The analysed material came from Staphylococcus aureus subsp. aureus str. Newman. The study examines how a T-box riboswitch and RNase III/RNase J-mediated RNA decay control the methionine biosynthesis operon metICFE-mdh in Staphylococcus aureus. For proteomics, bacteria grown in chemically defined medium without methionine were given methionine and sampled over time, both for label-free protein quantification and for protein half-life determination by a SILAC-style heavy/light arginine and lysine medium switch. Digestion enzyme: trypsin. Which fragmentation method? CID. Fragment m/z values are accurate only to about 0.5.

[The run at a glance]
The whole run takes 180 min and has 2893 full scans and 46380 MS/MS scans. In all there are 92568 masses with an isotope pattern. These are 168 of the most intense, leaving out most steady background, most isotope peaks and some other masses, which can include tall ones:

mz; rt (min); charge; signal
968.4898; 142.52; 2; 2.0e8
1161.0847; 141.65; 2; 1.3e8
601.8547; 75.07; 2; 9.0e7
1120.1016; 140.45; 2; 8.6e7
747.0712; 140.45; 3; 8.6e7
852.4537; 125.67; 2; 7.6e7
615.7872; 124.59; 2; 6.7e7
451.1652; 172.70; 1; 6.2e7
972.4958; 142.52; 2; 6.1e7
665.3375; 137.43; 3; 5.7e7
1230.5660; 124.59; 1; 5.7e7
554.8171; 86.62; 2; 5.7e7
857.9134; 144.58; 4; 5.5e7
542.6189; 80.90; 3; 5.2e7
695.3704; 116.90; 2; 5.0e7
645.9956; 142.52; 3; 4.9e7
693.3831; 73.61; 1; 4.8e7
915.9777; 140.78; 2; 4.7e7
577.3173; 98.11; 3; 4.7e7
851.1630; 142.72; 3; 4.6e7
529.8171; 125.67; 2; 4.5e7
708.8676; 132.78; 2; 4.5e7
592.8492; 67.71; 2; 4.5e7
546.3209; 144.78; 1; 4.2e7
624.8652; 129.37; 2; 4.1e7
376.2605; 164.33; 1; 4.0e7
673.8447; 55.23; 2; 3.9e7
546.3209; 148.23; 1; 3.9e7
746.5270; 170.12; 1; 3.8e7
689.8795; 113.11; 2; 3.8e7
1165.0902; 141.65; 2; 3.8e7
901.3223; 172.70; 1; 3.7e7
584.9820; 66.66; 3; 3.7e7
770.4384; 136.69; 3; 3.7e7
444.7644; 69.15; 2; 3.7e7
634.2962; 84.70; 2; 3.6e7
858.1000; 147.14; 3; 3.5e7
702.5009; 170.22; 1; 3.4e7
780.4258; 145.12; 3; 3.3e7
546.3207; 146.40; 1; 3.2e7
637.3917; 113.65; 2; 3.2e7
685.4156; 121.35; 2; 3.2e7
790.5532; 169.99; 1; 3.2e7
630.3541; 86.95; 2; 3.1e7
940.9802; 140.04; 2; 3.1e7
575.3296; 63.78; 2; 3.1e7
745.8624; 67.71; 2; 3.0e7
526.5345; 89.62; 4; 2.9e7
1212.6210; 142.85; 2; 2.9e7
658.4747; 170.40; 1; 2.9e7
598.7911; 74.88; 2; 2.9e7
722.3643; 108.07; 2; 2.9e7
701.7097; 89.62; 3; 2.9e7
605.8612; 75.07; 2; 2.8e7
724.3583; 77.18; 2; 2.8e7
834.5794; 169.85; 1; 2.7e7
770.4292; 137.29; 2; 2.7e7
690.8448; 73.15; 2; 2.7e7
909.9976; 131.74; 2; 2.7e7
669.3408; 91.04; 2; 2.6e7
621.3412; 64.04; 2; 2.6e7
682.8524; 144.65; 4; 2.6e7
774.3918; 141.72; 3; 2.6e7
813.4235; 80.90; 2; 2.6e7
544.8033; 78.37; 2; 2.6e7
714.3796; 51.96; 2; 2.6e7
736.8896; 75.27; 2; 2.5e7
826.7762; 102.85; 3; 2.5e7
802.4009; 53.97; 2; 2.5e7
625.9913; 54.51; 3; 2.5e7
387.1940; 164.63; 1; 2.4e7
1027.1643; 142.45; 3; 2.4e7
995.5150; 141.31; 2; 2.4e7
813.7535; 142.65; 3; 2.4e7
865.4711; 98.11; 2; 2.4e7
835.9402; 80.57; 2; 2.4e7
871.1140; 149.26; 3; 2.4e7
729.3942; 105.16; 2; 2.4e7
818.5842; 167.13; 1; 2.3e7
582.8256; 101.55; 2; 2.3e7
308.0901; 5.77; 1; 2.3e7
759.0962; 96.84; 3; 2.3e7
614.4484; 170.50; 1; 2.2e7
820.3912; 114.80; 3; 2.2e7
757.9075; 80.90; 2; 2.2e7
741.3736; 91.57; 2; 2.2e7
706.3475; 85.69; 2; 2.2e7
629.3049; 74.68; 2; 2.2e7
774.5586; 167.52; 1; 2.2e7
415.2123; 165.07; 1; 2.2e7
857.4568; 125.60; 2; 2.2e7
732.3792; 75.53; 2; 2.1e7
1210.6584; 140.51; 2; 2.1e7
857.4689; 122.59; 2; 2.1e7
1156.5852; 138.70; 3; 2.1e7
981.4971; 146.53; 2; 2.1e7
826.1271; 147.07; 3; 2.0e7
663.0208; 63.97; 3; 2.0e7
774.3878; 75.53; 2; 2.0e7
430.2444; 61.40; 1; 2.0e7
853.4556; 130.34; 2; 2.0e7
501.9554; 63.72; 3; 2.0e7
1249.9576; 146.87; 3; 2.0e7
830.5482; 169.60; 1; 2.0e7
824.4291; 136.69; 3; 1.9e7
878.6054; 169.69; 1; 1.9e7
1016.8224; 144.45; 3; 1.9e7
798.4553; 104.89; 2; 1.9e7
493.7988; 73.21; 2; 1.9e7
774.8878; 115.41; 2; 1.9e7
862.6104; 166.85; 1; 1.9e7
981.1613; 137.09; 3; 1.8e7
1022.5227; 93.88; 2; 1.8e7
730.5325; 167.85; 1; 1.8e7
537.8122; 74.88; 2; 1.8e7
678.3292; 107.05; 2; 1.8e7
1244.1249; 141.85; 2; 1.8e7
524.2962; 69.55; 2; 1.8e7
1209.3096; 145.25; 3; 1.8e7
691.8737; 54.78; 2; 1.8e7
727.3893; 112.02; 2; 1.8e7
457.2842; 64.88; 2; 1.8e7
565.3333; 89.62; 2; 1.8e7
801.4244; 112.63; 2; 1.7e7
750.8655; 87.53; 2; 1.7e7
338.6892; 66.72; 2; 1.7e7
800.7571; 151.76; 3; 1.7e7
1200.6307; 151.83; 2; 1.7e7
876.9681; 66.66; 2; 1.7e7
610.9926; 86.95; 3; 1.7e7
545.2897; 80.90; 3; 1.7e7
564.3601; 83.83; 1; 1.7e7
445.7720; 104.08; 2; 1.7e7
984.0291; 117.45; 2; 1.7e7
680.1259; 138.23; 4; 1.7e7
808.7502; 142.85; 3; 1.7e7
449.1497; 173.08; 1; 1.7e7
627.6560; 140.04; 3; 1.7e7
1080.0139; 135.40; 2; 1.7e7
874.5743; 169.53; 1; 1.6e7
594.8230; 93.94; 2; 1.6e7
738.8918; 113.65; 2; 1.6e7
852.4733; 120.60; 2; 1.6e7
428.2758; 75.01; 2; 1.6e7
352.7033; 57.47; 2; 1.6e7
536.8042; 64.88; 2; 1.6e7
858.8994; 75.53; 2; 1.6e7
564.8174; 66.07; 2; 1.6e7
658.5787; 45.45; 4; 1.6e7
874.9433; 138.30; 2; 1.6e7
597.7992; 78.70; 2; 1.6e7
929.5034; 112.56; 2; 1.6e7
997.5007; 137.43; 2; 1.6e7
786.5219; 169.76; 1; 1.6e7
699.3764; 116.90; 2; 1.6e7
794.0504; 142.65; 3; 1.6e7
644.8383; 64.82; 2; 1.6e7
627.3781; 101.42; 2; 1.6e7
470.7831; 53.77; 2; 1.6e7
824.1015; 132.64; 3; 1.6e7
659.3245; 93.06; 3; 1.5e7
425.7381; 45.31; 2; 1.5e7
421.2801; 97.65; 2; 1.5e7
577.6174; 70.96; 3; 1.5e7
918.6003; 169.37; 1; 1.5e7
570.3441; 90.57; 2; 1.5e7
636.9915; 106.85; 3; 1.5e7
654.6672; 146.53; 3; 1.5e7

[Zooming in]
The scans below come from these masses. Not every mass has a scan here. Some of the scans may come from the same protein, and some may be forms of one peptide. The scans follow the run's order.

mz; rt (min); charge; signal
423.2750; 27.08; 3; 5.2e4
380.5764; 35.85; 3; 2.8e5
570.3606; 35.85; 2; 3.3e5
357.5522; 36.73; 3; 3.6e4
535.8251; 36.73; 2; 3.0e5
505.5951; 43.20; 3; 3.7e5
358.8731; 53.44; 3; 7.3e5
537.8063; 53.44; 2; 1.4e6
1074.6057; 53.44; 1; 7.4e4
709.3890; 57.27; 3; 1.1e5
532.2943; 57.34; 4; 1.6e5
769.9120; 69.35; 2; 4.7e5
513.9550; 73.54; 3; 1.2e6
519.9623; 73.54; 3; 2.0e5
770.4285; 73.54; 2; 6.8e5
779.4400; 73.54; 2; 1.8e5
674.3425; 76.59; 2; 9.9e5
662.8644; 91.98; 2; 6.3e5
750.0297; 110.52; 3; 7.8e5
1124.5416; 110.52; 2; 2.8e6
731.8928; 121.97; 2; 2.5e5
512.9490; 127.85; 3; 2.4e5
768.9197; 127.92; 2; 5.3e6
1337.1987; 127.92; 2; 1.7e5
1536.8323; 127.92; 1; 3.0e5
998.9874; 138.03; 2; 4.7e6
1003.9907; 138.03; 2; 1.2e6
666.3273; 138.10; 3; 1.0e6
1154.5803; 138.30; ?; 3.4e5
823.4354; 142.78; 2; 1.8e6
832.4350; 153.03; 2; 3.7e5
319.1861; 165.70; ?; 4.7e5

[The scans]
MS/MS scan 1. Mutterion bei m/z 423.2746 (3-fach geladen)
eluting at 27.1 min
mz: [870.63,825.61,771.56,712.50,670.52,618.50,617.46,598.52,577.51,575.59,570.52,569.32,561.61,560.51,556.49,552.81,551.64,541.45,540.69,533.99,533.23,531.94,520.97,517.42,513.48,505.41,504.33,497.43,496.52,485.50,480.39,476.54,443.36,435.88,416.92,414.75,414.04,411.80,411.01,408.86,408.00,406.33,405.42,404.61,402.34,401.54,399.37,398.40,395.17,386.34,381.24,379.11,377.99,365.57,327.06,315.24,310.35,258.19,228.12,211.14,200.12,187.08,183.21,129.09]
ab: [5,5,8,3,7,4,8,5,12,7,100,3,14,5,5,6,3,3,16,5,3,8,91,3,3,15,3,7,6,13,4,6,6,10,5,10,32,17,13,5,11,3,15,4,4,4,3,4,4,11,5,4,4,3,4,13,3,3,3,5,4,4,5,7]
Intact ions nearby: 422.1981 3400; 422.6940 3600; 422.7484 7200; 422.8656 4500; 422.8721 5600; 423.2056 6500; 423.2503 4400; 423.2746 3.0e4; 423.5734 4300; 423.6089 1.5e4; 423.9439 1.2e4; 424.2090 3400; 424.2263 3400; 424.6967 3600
Interpretation: KVAVVTNLKPAK [near certain]
Assignments:
- 228.12: b2
- 315.24: y3
- 386.34: y7++
- 398.40: b4
- 435.88: y8++
- 443.36: y4
- 485.50: y9++
- 497.43: b5
- 520.97: y10++
- 556.49: y5
- 561.61: b11++ or y11-H2O++
- 570.52: y11++
- 598.52: b6
- 670.52: y6
- 712.50: b7
- 771.56: y7
- 825.61: b8
- 870.63: y8

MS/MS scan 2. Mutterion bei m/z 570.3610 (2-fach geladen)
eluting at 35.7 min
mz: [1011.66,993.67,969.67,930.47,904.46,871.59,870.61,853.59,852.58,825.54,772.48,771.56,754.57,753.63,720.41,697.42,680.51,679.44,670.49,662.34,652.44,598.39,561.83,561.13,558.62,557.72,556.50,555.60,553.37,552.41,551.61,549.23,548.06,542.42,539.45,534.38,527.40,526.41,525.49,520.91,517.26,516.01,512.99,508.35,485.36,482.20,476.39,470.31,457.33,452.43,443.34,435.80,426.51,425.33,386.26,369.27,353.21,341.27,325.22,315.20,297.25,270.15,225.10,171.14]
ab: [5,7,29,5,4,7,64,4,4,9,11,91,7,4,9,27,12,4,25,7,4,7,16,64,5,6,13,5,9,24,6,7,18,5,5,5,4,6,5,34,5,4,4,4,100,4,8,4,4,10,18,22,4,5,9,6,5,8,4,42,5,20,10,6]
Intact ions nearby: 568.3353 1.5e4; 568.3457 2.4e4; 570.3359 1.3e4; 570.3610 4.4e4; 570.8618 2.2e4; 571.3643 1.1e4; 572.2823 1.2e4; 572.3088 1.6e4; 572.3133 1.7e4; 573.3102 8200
Against scan 1, the neutral mass is about 128.09 Da lighter. Shared peaks include scan 1's y5, y6, y7, y7++, y8, y8++, y9++ and y10++. Moved by the same mass: that scan's b4 to 270.15 (b3 here), b5 to 369.27 (b4 here), b6 to 470.31 (b5 here), b8 to 697.42 (b7 here).
Interpretation: VAVVTNLKPAK [near certain]
Assignments:
- 171.14: b2
- 270.15: b3
- 297.25: y3-H2O
- 315.20: y3
- 341.27: a4
- 369.27: b4
- 386.26: y7++
- 425.33: y4-H2O
- 435.80: y8++
- 443.34: y4
- 452.43: b5-H2O
- 470.31: b5
- 476.39: y9-H2O++
- 485.36: y9++
- 520.91: y10++
- 539.45: y5-NH3
- 556.50: y5
- 561.13: precursor-H2O++
- 652.44: y6-H2O
- 670.49: y6
- 679.44: b7-H2O
- 680.51: b7-NH3
- 697.42: b7
- 754.57: y7-NH3
- 771.56: y7
- 772.48: y7 13C
- 825.54: b8
- 852.58: y8-H2O
- 870.61: y8
- 871.59: y8 13C
- 969.67: y9
- 993.67: b10

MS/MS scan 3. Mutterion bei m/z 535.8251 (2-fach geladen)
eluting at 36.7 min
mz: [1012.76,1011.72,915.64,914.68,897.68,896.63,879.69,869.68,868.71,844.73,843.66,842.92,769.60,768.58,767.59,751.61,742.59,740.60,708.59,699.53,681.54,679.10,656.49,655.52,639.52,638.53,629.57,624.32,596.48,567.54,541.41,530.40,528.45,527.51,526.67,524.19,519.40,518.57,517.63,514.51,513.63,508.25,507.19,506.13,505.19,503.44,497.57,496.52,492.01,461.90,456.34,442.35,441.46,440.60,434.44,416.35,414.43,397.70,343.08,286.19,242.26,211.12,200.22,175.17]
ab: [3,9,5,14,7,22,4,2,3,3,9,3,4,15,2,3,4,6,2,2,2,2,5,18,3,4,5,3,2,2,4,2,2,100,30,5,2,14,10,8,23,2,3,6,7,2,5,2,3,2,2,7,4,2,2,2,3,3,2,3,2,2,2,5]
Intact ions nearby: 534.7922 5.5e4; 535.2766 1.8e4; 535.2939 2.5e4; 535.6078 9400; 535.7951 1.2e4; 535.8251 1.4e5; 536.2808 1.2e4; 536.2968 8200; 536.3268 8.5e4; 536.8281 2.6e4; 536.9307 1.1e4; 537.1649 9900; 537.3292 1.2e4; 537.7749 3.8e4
Interpretation: RATLVNLQR [near certain]
Assignments:
- 175.17: y1
- 200.22: a2
- 286.19: y2-NH3
- 414.43: a4
- 416.35: y3
- 442.35: b4
- 526.67: precursor-H2O++
- 541.41: b5
- 629.57: y5
- 638.53: b6-NH3
- 655.52: b6
- 656.49: b6 13C
- 740.60: a7
- 742.59: y6
- 751.61: b7-NH3
- 768.58: b7
- 769.60: b7 13C
- 843.66: y7
- 844.73: y7 13C
- 879.69: b8-NH3
- 896.63: b8
- 914.68: y8
- 915.64: y8 13C

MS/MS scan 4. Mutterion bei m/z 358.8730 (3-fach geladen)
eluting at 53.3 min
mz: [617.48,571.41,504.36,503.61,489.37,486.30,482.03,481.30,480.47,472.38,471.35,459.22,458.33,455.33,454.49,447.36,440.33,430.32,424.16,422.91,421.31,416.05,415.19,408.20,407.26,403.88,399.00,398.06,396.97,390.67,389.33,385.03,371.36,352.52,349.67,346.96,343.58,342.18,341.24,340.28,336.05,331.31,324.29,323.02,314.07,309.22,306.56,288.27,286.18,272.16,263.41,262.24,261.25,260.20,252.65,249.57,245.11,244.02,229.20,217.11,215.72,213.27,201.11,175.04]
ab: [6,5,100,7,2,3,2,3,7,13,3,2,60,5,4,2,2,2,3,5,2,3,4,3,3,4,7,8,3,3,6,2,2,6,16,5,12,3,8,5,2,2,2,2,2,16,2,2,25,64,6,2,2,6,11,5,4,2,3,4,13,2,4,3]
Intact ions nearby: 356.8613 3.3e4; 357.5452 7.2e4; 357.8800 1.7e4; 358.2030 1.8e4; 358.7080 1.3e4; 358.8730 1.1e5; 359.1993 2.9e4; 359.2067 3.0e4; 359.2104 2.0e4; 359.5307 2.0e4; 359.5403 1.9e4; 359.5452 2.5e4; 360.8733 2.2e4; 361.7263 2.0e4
Interpretation: SKEIIDELK [near certain]
Assignments:
- 252.65: y4++
- 260.20: y2
- 286.18: b5++
- 309.22: y5++
- 343.58: b6++
- 389.33: y3
- 458.33: b4
- 459.22: b4 13C
- 504.36: y4
- 571.41: b5
- 617.48: y5

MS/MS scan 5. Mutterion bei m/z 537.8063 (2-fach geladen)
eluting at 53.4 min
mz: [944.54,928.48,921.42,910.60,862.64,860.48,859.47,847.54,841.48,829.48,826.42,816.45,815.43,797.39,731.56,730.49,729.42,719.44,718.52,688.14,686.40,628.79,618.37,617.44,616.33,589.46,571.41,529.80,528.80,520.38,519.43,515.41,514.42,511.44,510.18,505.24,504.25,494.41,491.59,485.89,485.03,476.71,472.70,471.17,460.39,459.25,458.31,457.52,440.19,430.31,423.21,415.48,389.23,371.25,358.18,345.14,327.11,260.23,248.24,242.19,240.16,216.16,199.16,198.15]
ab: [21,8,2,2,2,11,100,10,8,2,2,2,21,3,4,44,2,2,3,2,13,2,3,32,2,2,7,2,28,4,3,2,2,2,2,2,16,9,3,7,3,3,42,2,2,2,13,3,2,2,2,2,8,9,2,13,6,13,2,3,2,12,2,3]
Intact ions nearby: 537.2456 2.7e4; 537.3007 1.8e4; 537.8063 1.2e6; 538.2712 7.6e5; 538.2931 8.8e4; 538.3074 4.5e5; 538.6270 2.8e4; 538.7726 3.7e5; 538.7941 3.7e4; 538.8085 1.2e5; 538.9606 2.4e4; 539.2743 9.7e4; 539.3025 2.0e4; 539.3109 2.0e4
The same neutral mass as scan 4, in a different charge state and at about the same time. Shared peaks include scan 4's b4, b5, y2, y3, y4 and y5.
Interpretation: SKEIIDELK [near certain]
Assignments:
- 198.15: b2-H2O
- 216.16: b2
- 242.19: y2-H2O
- 260.23: y2
- 327.11: b3-H2O
- 345.14: b3
- 371.25: y3-H2O
- 389.23: y3
- 440.19: b4-H2O
- 458.31: b4
- 459.25: b4 13C
- 494.41: y8++
- 504.25: y4
- 505.24: y4 13C
- 528.80: precursor-H2O++
- 571.41: b5
- 617.44: y5
- 618.37: y5 13C
- 686.40: b6
- 730.49: y6
- 731.56: y6 13C
- 797.39: b7-H2O
- 815.43: b7
- 816.45: b7 13C
- 841.48: y7-H2O
- 859.47: y7
- 860.48: y7 13C
- 928.48: b8

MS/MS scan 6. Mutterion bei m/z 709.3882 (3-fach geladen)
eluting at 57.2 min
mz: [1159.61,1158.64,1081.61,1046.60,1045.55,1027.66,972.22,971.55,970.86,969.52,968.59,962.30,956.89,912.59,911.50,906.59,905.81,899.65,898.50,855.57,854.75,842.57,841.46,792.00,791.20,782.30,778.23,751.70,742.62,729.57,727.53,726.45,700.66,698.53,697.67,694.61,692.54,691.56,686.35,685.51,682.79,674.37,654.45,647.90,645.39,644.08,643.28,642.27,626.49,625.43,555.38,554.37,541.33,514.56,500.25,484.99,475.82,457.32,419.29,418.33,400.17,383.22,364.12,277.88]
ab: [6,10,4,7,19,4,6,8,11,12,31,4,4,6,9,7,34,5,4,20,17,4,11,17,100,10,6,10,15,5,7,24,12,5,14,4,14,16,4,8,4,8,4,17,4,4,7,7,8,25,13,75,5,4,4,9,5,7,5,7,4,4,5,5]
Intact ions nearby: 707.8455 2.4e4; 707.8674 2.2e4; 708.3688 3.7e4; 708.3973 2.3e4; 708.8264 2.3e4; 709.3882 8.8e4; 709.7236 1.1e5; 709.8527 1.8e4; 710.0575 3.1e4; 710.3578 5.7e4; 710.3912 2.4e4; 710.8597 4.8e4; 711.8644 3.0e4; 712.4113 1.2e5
Interpretation: ANMTKPVVGFIGGQTAPPGKR [near certain]
Assignments:
- 400.17: b4-H2O
- 418.33: b4
- 457.32: y4
- 484.99: y10++
- 541.33: y11++
- 554.37: y5
- 555.38: y5 13C
- 625.43: y6
- 626.49: y6 13C
- 647.90: y19+++
- 726.45: y7
- 727.53: y7 13C
- 742.62: y15++ or b15-H2O++
- 751.70: b15++
- 791.20: y16++
- 841.46: b8
- 842.57: b8 13C
- 898.50: b9
- 905.81: y18++
- 911.50: y9
- 968.59: y10
- 969.52: y10 13C
- 970.86: y19++
- 1045.55: b10
- 1046.60: b10 13C
- 1081.61: y11
- 1158.64: b11
- 1159.61: b11 13C

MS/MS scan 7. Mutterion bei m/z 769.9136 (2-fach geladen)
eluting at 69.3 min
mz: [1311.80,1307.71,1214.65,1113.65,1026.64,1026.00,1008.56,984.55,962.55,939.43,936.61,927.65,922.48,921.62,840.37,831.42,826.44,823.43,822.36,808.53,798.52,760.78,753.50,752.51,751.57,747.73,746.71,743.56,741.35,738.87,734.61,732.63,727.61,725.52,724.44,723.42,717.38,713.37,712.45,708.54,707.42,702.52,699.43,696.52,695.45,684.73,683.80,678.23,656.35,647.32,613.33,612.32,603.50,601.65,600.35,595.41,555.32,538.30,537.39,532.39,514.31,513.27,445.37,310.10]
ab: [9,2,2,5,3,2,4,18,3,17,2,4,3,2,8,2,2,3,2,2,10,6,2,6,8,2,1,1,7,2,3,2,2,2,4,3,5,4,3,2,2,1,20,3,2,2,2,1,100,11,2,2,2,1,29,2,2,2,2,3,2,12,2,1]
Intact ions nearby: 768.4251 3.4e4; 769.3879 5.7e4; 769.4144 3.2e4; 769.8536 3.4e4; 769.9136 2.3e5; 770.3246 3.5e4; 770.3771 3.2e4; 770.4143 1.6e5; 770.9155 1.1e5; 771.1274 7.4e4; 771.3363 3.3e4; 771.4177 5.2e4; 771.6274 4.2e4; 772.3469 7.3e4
Interpretation: INPTEGEVVSPIAGR [near certain]
Assignments:
- 513.27: y5
- 514.31: y5 13C
- 537.39: b5-H2O
- 555.32: b5
- 600.35: y6
- 647.32: y13-H2O++
- 656.35: y13++
- 699.43: y7
- 723.42: b7-H2O
- 724.44: b7-NH3
- 725.52: b7-NH3 13C
- 741.35: b7
- 798.52: y8
- 823.43: b8-NH3
- 840.37: b8
- 921.62: b9-H2O
- 922.48: b9-NH3
- 927.65: y9
- 939.43: b9
- 984.55: y10
- 1008.56: b10-H2O
- 1026.64: b10
- 1113.65: y11
- 1307.71: b13
- 1311.80: y13

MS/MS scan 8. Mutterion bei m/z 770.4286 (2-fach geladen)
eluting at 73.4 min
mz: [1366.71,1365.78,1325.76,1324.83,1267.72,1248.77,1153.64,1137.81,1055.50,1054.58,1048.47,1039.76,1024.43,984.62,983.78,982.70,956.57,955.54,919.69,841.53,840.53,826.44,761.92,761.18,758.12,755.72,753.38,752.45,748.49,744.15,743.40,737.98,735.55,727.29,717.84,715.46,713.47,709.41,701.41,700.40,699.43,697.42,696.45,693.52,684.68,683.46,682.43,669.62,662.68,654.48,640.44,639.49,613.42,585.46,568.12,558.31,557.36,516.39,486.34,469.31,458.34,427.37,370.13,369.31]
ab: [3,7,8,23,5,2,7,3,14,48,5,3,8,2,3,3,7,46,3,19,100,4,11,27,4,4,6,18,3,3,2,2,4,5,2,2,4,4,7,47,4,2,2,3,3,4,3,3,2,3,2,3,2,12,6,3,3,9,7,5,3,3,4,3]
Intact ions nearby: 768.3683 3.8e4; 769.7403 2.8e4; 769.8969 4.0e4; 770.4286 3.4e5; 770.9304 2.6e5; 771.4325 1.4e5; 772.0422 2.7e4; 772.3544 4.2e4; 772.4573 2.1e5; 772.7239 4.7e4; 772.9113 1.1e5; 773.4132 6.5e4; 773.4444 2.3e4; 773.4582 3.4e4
Interpretation: SKGNVVDPNILIDR [near certain]
Assignments:
- 369.31: b4-H2O
- 370.13: b4-NH3
- 458.34: a5
- 469.31: b5-NH3
- 486.34: b5
- 516.39: y4
- 557.36: a6
- 585.46: b6
- 682.43: b7-H2O
- 700.40: b7
- 701.41: b7 13C
- 743.40: y6
- 761.18: precursor-H2O++
- 840.53: y7
- 841.53: y7 13C
- 955.54: y8
- 956.57: y8 13C
- 1024.43: b10
- 1054.58: y9
- 1055.50: y9 13C
- 1153.64: y10
- 1267.72: y11
- 1324.83: y12
- 1325.76: y12 13C
- 1365.78: b13
- 1366.71: b13 13C

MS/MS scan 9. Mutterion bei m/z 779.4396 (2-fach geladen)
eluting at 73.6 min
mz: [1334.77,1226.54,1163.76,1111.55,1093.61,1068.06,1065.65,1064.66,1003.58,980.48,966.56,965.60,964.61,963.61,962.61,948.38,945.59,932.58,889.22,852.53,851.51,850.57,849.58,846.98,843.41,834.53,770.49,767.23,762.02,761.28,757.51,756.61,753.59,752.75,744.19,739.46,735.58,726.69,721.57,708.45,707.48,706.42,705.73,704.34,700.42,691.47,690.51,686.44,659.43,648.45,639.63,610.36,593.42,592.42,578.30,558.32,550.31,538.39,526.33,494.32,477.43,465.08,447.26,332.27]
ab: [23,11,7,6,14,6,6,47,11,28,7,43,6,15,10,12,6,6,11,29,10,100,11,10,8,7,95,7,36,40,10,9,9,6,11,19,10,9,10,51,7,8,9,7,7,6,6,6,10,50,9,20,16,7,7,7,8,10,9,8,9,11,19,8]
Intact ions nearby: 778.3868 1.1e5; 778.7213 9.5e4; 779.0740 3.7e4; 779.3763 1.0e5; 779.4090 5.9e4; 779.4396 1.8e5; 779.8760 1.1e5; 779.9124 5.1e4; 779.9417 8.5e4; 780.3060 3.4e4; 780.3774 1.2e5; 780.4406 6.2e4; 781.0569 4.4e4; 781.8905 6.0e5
Interpretation: SK[Label:13C(6)15N(2)]GNVVDPNILIDR[Label:13C(6)15N(4)] [near certain]
Assignments:
- 477.43: b5-NH3
- 494.32: b5
- 526.33: y4
- 593.42: b6
- 639.63: y11++ or y5
- 690.51: b7-H2O
- 708.45: b7
- 735.58: y6-H2O
- 753.59: y6
- 770.49: precursor-H2O++
- 850.57: y7
- 851.51: y7 13C
- 965.60: y8
- 966.56: y8 13C
- 1064.66: y9
- 1065.65: y9 13C
- 1163.76: y10
- 1334.77: y12

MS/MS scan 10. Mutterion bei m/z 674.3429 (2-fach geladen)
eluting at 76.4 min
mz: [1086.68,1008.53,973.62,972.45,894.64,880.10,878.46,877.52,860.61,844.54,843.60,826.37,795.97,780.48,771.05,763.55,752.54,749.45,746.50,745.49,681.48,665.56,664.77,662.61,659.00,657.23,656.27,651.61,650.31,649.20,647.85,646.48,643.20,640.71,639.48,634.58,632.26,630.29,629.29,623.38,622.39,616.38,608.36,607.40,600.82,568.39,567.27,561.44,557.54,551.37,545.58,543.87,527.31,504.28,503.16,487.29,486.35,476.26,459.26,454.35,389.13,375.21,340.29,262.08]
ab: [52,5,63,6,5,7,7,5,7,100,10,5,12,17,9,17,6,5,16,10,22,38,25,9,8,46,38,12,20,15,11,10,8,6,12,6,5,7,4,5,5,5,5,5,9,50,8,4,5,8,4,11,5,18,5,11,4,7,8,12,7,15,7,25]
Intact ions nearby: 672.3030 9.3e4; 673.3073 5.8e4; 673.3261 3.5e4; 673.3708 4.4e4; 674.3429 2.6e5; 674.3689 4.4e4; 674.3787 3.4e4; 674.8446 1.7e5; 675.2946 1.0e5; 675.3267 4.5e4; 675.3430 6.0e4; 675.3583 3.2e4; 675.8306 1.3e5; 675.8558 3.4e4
Interpretation: FNLEYINNNAK[Label:13C(6)15N(2)] [near certain]
Assignments:
- 262.08: b2
- 340.29: y3
- 375.21: b3
- 454.35: y4
- 476.26: a4
- 486.35: b4-H2O
- 487.29: b4-NH3
- 504.28: b4
- 543.87: y9++
- 551.37: y5-NH3
- 568.39: y5
- 600.82: y10++
- 650.31: b5-NH3
- 665.56: precursor-H2O++
- 681.48: y6
- 752.54: a6
- 763.55: b6-NH3
- 780.48: b6
- 844.54: y7
- 877.52: b7-NH3
- 894.64: b7
- 973.62: y8
- 1008.53: b8
- 1086.68: y9

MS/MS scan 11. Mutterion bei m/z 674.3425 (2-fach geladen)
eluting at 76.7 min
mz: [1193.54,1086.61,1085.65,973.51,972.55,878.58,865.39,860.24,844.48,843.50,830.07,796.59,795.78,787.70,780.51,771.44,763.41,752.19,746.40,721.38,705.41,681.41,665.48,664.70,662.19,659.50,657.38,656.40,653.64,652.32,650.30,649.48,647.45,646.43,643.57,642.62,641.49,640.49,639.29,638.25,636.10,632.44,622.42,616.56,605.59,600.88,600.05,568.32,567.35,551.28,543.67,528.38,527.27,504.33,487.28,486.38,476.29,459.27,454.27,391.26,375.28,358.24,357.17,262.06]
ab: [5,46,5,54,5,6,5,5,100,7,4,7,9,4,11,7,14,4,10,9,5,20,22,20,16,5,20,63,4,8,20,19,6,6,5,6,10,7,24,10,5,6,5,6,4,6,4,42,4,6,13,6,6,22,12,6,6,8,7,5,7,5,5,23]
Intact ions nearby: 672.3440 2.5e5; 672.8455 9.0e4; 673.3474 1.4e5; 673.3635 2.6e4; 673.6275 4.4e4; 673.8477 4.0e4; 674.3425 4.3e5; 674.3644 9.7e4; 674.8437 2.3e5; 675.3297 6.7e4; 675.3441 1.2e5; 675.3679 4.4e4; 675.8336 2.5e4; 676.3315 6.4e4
The same precursor as scan 10 and at about the same time. Recurring here: that scan's y4, y5, y6, y7, y8, y9, y9++ and y10++.
Interpretation: FNLEYINNNAK[Label:13C(6)15N(2)] [near certain]
Assignments:
- 262.06: b2
- 357.17: b3-H2O
- 358.24: b3-NH3
- 375.28: b3
- 454.27: y4
- 476.29: a4
- 486.38: b4-H2O
- 487.28: b4-NH3
- 504.33: b4
- 543.67: y9++
- 551.28: y5-NH3
- 568.32: y5
- 600.88: y10++
- 650.30: b5-NH3
- 665.48: precursor-H2O++
- 681.41: y6
- 763.41: b6-NH3
- 780.51: b6
- 844.48: y7
- 973.51: y8
- 1086.61: y9
- 1193.54: b10

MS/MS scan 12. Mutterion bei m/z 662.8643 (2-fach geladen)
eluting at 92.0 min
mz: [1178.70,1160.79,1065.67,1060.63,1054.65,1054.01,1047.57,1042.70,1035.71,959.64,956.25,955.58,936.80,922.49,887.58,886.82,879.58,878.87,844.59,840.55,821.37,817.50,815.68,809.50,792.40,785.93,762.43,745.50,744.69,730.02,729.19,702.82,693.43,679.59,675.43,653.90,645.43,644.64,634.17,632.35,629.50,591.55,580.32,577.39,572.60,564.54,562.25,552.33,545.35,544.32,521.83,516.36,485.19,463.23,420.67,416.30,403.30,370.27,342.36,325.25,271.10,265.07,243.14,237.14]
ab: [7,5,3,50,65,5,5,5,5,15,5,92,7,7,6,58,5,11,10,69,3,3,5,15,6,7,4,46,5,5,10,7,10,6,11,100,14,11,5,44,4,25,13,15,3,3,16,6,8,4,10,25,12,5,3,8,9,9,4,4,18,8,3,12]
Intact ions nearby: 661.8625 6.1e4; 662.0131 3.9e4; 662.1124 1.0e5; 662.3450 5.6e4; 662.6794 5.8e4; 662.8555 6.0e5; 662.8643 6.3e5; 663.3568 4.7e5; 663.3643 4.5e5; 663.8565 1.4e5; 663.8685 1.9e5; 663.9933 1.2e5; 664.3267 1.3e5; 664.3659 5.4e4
Relative to scan 8, this peptide measures about 215.13 Da lighter. Recurring here: that scan's y4, y7, y8 and y9. Moved by the same mass: that scan's b5 to 271.10 (b3 here), b6 to 370.27 (b4 here), b7 to 485.19 (b5 here), b10 to 809.50 (b8 here).
Interpretation: GNVVDPNILIDR [near certain]
Assignments:
- 243.14: a3
- 271.10: b3
- 342.36: a4
- 370.27: b4
- 403.30: y3
- 485.19: b5
- 516.36: y4
- 577.39: y10++
- 629.50: y5
- 653.90: precursor-H2O++
- 792.40: b8-NH3
- 809.50: b8
- 840.55: y7
- 922.49: b9
- 955.58: y8
- 1035.71: b10
- 1054.65: y9

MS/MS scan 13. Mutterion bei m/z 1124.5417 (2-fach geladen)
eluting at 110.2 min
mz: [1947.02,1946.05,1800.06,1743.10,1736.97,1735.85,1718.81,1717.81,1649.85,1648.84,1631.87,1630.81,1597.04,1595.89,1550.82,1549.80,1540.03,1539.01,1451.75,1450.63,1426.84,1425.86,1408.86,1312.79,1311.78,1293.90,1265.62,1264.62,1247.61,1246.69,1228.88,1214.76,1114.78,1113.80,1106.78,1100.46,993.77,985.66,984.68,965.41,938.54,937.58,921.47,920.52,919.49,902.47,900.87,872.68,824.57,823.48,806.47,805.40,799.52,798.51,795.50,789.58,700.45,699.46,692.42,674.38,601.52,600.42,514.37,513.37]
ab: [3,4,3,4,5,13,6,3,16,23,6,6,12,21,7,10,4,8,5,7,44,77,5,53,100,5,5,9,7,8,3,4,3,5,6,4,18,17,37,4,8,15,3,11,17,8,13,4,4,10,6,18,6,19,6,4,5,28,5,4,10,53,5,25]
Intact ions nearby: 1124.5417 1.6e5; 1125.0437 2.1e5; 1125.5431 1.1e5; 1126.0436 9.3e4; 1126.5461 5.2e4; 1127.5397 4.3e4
Relative to scan 7, this peptide measures about 709.26 Da heavier. Recurring here: scan 7's y5, y6, y7, y10, y11 and y13. Moved by the same mass: scan 7's b5 to 1264.62 (b12 here), b7 to 1450.63 (b14 here), b8 to 1549.80 (b15 here), b9 to 1648.84 (b16 here), b10 to 1735.85 (b17 here).
Interpretation: MMGEGFGINPTEGEVVSPIAGR [near certain]
Assignments:
- 513.37: y5
- 514.37: y5 13C
- 600.42: y6
- 601.52: y6 13C
- 692.42: b7-H2O
- 699.46: y7
- 700.45: y7 13C
- 789.58: y16-H2O++
- 795.50: a8
- 798.51: y8 or y16++
- 805.40: b8-H2O
- 806.47: b8-H2O 13C
- 823.48: b8
- 824.57: b8 13C
- 900.87: y18++
- 919.49: b9-H2O
- 937.58: b9
- 938.54: b9 13C
- 984.68: y10
- 985.66: y10 13C
- 993.77: y20++
- 1113.80: y11
- 1114.78: y11 13C
- 1214.76: y12
- 1246.69: b12-H2O
- 1264.62: b12
- 1265.62: b12 13C
- 1293.90: y13-H2O
- 1311.78: y13
- 1312.79: y13 13C
- 1408.86: y14-NH3
- 1425.86: y14
- 1426.84: y14 13C
- 1450.63: b14
- 1451.75: b14 13C
- 1539.01: y15
- 1540.03: y15 13C
- 1549.80: b15
- 1550.82: b15 13C
- 1595.89: y16
- 1597.04: y16 13C
- 1630.81: b16-H2O
- 1648.84: b16
- 1649.85: b16 13C
- 1717.81: b17-H2O
- 1718.81: b17-NH3
- 1735.85: b17
- 1736.97: b17 13C
- 1743.10: y17
- 1800.06: y18
- 1946.05: b19
- 1947.02: b19 13C

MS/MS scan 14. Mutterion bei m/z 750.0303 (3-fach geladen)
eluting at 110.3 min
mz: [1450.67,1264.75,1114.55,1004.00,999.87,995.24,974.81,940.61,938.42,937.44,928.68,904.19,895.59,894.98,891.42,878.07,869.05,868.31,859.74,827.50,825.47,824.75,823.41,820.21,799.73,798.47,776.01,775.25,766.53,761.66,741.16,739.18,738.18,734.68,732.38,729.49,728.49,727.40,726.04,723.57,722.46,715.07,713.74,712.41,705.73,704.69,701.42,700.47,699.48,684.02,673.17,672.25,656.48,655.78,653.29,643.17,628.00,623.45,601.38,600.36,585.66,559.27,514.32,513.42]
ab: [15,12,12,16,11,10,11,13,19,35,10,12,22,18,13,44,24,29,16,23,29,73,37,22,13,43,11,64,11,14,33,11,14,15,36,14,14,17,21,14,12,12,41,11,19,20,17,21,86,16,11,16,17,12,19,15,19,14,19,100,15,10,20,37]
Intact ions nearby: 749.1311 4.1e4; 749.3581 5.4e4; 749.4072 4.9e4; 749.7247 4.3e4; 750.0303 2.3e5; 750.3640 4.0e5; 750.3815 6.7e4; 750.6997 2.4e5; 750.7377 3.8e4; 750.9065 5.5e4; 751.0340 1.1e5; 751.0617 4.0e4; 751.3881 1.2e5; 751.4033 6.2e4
The same neutral mass as scan 13, in a different charge state and at about the same time. The peaks in common include scan 13's b8, b9, b14, y5, y6 and y7.
Interpretation: MMGEGFGINPTEGEVVSPIAGR [very likely]
Assignments:
- 513.42: y5
- 559.27: b11-H2O++
- 600.36: y6
- 601.38: y6 13C
- 653.29: b6
- 656.48: y13++
- 699.48: y7
- 700.47: y7 13C
- 713.74: y14++
- 726.04: b14++
- 766.53: b15-H2O++
- 775.25: b15++
- 798.47: y8 or y16++
- 823.41: b8
- 824.75: b16++
- 937.44: b9
- 938.42: b9 13C
- 1450.67: b14

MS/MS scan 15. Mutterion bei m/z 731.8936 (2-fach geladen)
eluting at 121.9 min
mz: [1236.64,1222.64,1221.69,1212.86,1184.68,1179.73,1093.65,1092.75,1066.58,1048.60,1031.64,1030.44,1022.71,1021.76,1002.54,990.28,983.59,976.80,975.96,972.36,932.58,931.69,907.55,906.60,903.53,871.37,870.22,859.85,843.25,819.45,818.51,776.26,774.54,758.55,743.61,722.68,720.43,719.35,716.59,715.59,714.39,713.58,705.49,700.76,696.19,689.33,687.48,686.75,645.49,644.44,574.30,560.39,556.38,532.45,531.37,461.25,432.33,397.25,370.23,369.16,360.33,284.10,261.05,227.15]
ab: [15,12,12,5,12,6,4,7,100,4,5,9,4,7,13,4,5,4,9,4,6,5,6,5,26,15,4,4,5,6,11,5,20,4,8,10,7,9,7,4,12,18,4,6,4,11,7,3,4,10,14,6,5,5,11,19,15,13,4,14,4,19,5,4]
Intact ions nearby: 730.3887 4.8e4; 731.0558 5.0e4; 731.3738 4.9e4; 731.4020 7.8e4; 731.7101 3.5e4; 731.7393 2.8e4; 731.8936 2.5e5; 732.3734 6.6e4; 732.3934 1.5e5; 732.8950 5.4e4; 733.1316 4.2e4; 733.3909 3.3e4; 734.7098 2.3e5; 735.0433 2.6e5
Interpretation: [Delta:H(2)C(2)]-EAGIYESLLTVNK [very likely]
Assignments:
- 227.15: b2
- 261.05: y2
- 284.10: b3
- 360.33: y3
- 369.16: a4
- 397.25: b4
- 461.25: y4
- 556.38: y5-H2O
- 560.39: b5
- 574.30: y5
- 687.48: y6
- 689.33: b6
- 722.68: precursor-H2O++
- 774.54: y7
- 776.26: b7
- 871.37: b8-H2O
- 903.53: y8
- 1002.54: b9
- 1048.60: y9-H2O
- 1066.58: y9
- 1179.73: y10
- 1184.68: b11-H2O
- 1236.64: y11

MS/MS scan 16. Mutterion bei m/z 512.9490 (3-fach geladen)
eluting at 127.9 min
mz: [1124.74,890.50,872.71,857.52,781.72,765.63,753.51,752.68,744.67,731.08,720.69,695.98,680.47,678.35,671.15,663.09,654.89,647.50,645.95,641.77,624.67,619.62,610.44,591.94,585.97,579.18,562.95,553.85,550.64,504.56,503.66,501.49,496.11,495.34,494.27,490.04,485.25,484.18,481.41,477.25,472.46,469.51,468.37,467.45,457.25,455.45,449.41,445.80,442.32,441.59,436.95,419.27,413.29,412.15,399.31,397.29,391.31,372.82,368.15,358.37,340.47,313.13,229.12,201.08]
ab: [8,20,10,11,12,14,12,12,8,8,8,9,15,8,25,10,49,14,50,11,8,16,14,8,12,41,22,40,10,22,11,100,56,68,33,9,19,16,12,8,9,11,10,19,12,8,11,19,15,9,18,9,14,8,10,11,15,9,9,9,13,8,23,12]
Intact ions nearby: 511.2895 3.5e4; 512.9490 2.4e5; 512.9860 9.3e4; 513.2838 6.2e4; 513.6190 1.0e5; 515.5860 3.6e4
Interpretation: DIAIYAPLTGEFVK [near certain]
Assignments:
- 201.08: a2
- 229.12: b2
- 372.82: b7++
- 397.29: y7++
- 413.29: b4
- 445.80: y8++
- 481.41: y9++
- 553.85: y10-H2O++
- 562.95: y10++
- 579.18: y5
- 619.62: y11++
- 645.95: y12-H2O++ or b12++
- 647.50: b6
- 654.89: y12++
- 680.47: y6
- 695.98: b13++
- 857.52: b8
- 890.50: y8
- 1124.74: y10

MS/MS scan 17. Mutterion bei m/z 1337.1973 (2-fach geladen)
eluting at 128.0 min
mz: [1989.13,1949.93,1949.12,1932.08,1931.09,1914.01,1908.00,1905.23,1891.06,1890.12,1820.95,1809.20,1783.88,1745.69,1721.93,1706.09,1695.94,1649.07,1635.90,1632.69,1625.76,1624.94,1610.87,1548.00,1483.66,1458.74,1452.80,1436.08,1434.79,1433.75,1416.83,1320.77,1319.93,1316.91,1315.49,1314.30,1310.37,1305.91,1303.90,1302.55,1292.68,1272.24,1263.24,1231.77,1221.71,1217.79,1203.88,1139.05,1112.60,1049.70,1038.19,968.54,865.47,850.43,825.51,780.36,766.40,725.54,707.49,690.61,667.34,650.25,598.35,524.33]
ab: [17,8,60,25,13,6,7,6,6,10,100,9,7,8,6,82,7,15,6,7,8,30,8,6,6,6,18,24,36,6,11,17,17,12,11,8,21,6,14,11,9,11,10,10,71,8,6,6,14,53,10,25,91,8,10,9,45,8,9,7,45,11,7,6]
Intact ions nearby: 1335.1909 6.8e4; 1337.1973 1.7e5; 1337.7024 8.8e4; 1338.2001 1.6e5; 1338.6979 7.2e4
Interpretation: GPSASLLVQN[Deamidated]GTLNVGDAIVVGNTYGR [near certain]
Assignments:
- 598.35: a7
- 667.34: y6
- 707.49: b8-H2O
- 725.54: b8
- 766.40: y7
- 825.51: a9
- 865.47: y8
- 968.54: b10
- 1049.70: y10
- 1221.71: y12
- 1320.77: y13
- 1416.83: y14-H2O
- 1434.79: y14
- 1452.80: b15
- 1548.00: y15
- 1624.94: b17
- 1625.76: b17 13C
- 1649.07: y16
- 1695.94: b18
- 1706.09: y17
- 1820.95: y18
- 1890.12: b20-H2O
- 1908.00: b20
- 1931.09: y19-H2O
- 1932.08: y19-NH3
- 1949.12: y19
- 1949.93: y19 13C
- 1989.13: b21-H2O

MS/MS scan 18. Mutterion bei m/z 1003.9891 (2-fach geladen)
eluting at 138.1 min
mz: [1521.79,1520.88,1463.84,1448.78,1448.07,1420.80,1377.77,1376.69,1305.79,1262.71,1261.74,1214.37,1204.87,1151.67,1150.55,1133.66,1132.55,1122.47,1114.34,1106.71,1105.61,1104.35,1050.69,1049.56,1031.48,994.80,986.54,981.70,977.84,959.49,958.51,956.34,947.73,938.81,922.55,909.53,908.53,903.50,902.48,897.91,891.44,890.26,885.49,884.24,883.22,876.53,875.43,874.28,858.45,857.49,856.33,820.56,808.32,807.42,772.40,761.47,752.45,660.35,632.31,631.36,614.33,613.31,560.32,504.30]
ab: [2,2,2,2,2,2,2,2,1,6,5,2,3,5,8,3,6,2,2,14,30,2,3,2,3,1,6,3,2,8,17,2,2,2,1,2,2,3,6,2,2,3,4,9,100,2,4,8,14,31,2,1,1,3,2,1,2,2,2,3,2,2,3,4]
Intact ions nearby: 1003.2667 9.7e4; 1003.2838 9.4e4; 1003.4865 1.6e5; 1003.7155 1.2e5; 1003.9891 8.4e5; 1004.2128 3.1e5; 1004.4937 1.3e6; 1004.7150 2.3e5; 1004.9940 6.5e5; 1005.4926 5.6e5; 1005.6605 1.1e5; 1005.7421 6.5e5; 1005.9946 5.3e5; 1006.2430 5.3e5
Interpretation: ELPFGSDGVFTPEAFVER[Label:13C(6)15N(4)] [near certain]
Assignments:
- 560.32: y4
- 857.49: y7
- 858.45: y7 13C
- 883.22: y16++
- 885.49: b9-NH3
- 902.48: b9
- 903.50: b9 13C
- 958.51: y8
- 959.49: y8 13C
- 1031.48: b10-H2O
- 1049.56: b10
- 1105.61: y9
- 1106.71: y9 13C
- 1132.55: b11-H2O
- 1133.66: b11-H2O 13C
- 1150.55: b11
- 1151.67: b11 13C
- 1261.74: y11

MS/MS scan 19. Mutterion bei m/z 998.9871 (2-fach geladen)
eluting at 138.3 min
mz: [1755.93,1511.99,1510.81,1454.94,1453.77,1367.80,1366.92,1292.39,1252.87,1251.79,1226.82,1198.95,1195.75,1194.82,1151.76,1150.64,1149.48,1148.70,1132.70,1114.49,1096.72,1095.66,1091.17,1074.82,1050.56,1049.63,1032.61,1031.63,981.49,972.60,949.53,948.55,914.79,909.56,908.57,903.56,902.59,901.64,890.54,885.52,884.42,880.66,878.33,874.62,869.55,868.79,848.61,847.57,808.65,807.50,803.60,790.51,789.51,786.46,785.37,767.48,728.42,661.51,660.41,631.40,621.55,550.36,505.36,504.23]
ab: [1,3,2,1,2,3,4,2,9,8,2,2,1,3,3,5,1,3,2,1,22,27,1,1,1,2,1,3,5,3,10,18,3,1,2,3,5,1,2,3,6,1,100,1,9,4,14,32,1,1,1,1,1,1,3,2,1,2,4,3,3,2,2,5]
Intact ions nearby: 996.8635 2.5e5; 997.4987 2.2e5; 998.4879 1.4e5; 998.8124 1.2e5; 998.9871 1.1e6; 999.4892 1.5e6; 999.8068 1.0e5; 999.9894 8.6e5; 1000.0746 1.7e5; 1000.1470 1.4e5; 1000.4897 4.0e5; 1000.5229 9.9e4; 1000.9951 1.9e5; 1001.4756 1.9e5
Compared with scan 18, the neutral mass is about 10.00 Da lighter. Recurring here: that scan's b9, b10 and b11. Moved by the same mass, divided by the ion's charge: scan 18's y7 to 847.57, y8 to 948.55, y9 to 1095.66, y11 to 1251.79, y16++ to 878.33.
Interpretation: ELPFGSDGVFTPEAFVER [near certain]
Assignments:
- 621.55: y5
- 631.40: b6
- 785.37: b8-H2O
- 786.46: b8-H2O 13C
- 847.57: y7
- 848.61: y7 13C
- 878.33: y16++
- 884.42: b9-H2O
- 885.52: b9-H2O 13C
- 902.59: b9
- 903.56: b9 13C
- 948.55: y8
- 949.53: y8 13C
- 1031.63: b10-H2O
- 1032.61: b10-H2O 13C
- 1049.63: b10
- 1050.56: b10 13C
- 1095.66: y9
- 1096.72: y9 13C
- 1132.70: b11-H2O
- 1150.64: b11
- 1151.76: b11 13C
- 1194.82: y10
- 1195.75: y10 13C
- 1251.79: y11
- 1366.92: y12
- 1367.80: y12 13C
- 1453.77: y13
- 1454.94: y13 13C
- 1510.81: y14

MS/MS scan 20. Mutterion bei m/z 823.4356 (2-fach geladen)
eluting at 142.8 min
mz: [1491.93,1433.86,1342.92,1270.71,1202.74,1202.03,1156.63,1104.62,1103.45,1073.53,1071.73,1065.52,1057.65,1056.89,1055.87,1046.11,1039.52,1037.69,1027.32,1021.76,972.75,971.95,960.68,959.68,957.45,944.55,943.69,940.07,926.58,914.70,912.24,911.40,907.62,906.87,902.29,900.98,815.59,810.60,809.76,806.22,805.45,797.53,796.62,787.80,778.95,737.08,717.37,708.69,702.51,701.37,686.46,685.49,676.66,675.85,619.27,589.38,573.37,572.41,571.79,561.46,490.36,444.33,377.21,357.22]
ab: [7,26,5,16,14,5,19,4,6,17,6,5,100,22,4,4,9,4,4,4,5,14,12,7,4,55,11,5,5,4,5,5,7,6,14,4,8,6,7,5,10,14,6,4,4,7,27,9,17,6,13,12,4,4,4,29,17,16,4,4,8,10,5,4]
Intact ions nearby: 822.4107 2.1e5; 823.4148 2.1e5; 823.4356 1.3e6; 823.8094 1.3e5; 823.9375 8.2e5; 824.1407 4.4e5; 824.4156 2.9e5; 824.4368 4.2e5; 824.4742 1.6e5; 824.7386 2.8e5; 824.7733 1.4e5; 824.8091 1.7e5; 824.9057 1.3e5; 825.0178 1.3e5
Interpretation: VIYNVIEEIESAMK[Label:13C(6)15N(2)] [near certain]
Assignments:
- 357.22: y3
- 444.33: y4
- 490.36: b4
- 561.46: a5
- 572.41: b5-NH3
- 573.37: y5
- 589.38: b5
- 685.49: b6-NH3
- 686.46: y6
- 702.51: b6
- 708.69: y12-H2O++
- 717.37: y12++
- 797.53: y7-H2O
- 815.59: y7
- 926.58: y8-H2O
- 944.55: y8
- 960.68: b8
- 1039.52: y9-H2O
- 1057.65: y9
- 1156.63: y10
- 1202.74: b10
- 1270.71: y11
- 1342.92: b12-H2O
- 1433.86: y12
- 1491.93: b13

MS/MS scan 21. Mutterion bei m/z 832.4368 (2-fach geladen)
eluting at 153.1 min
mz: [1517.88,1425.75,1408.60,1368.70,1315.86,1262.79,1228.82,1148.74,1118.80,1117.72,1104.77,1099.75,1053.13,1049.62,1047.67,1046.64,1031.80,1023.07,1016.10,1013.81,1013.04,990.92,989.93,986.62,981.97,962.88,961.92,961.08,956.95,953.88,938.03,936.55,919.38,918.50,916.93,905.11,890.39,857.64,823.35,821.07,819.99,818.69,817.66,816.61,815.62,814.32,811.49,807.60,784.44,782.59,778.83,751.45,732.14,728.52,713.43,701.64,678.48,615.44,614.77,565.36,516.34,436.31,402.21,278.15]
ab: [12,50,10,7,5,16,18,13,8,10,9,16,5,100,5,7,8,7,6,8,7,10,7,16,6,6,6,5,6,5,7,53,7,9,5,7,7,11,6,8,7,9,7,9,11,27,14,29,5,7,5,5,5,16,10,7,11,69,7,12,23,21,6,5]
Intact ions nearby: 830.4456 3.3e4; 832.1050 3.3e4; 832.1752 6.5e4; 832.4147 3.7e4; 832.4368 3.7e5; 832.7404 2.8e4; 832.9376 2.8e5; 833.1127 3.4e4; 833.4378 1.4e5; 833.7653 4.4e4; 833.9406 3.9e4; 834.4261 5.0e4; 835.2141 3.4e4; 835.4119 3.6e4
Interpretation: [Delta:H(2)C(2)]-VIYNVIEEIESAMK [very likely]
Assignments:
- 278.15: y2
- 402.21: b3
- 436.31: y4
- 516.34: b4
- 565.36: y5
- 615.44: b5
- 678.48: y6
- 713.43: y12++
- 728.52: b6
- 807.60: y7
- 857.64: b7
- 918.50: y8-H2O
- 936.55: y8
- 986.62: b8
- 1049.62: y9
- 1099.75: b9
- 1148.74: y10
- 1228.82: b10
- 1262.79: y11
- 1315.86: b11
- 1425.75: y12
- 1517.88: b13

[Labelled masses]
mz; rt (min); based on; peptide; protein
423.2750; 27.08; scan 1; KVAVVTNLKPAK; metG
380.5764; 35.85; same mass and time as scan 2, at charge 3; VAVVTNLKPAK; metG
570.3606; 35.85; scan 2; VAVVTNLKPAK; metG
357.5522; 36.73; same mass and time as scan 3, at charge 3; RATLVNLQR; sepF
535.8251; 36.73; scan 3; RATLVNLQR; sepF
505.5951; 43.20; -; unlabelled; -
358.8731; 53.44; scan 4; SKEIIDELK; infB
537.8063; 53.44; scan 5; SKEIIDELK; infB
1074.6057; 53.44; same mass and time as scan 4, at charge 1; SKEIIDELK; infB
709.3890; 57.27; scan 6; ANMTKPVVGFIGGQTAPPGKR; sucD
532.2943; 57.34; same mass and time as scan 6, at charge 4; ANMTKPVVGFIGGQTAPPGKR; sucD
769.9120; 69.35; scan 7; INPTEGEVVSPIAGR; crr
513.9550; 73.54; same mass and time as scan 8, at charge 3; SKGNVVDPNILIDR; metG
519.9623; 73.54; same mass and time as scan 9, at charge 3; SK[Label:13C(6)15N(2)]GNVVDPNILIDR[Label:13C(6)15N(4)]; metG
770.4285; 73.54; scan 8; SKGNVVDPNILIDR; metG
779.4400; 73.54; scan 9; SK[Label:13C(6)15N(2)]GNVVDPNILIDR[Label:13C(6)15N(4)]; metG
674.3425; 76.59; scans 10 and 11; FNLEYINNNAK[Label:13C(6)15N(2)]; crr
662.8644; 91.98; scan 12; GNVVDPNILIDR; metG
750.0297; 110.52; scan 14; MMGEGFGINPTEGEVVSPIAGR; crr
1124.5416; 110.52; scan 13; MMGEGFGINPTEGEVVSPIAGR; crr
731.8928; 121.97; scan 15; [Delta:H(2)C(2)]-EAGIYESLLTVNK; sucD
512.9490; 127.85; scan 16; DIAIYAPLTGEFVK; crr
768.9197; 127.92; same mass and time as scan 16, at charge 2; DIAIYAPLTGEFVK; crr
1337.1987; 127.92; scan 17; GPSASLLVQN[Deamidated]GTLNVGDAIVVGNTYGR; infB
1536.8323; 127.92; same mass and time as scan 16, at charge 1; DIAIYAPLTGEFVK; crr
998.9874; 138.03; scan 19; ELPFGSDGVFTPEAFVER; metG
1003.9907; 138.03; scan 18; ELPFGSDGVFTPEAFVER[Label:13C(6)15N(4)]; metG
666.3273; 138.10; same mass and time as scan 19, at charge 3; ELPFGSDGVFTPEAFVER; metG
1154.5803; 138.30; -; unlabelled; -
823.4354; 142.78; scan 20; VIYNVIEEIESAMK[Label:13C(6)15N(2)]; infB
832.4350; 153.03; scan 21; [Delta:H(2)C(2)]-VIYNVIEEIESAMK; infB
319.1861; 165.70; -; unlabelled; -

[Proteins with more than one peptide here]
- Scans 1, 2, 8, 9, 12, 18 and 19: 5 peptides of Methionine--tRNA ligase (metG, P67578). These scans cover residues 312-325, 338-355 and 611-622 of its 657 residues.
- Scans 4, 5, 17, 20 and 21: 3 peptides of Translation initiation factor IF-2 (infB, A6QGG8). These scans cover residues 17-25, 397-423 and 588-601 of its 705 residues.
- Scans 6 and 15: 2 peptides of Succinate--CoA ligase [ADP-forming] subunit alpha (sucD, P66866). These scans cover residues 224-244 and 290-302 of its 302 residues.
- Scans 7, 10, 11, 13, 14 and 16: 4 peptides of PTS system glucose-specific EIIA component (crr, Q93P61). These scans cover residues 15-28, 41-62 and 118-128 of its 166 residues.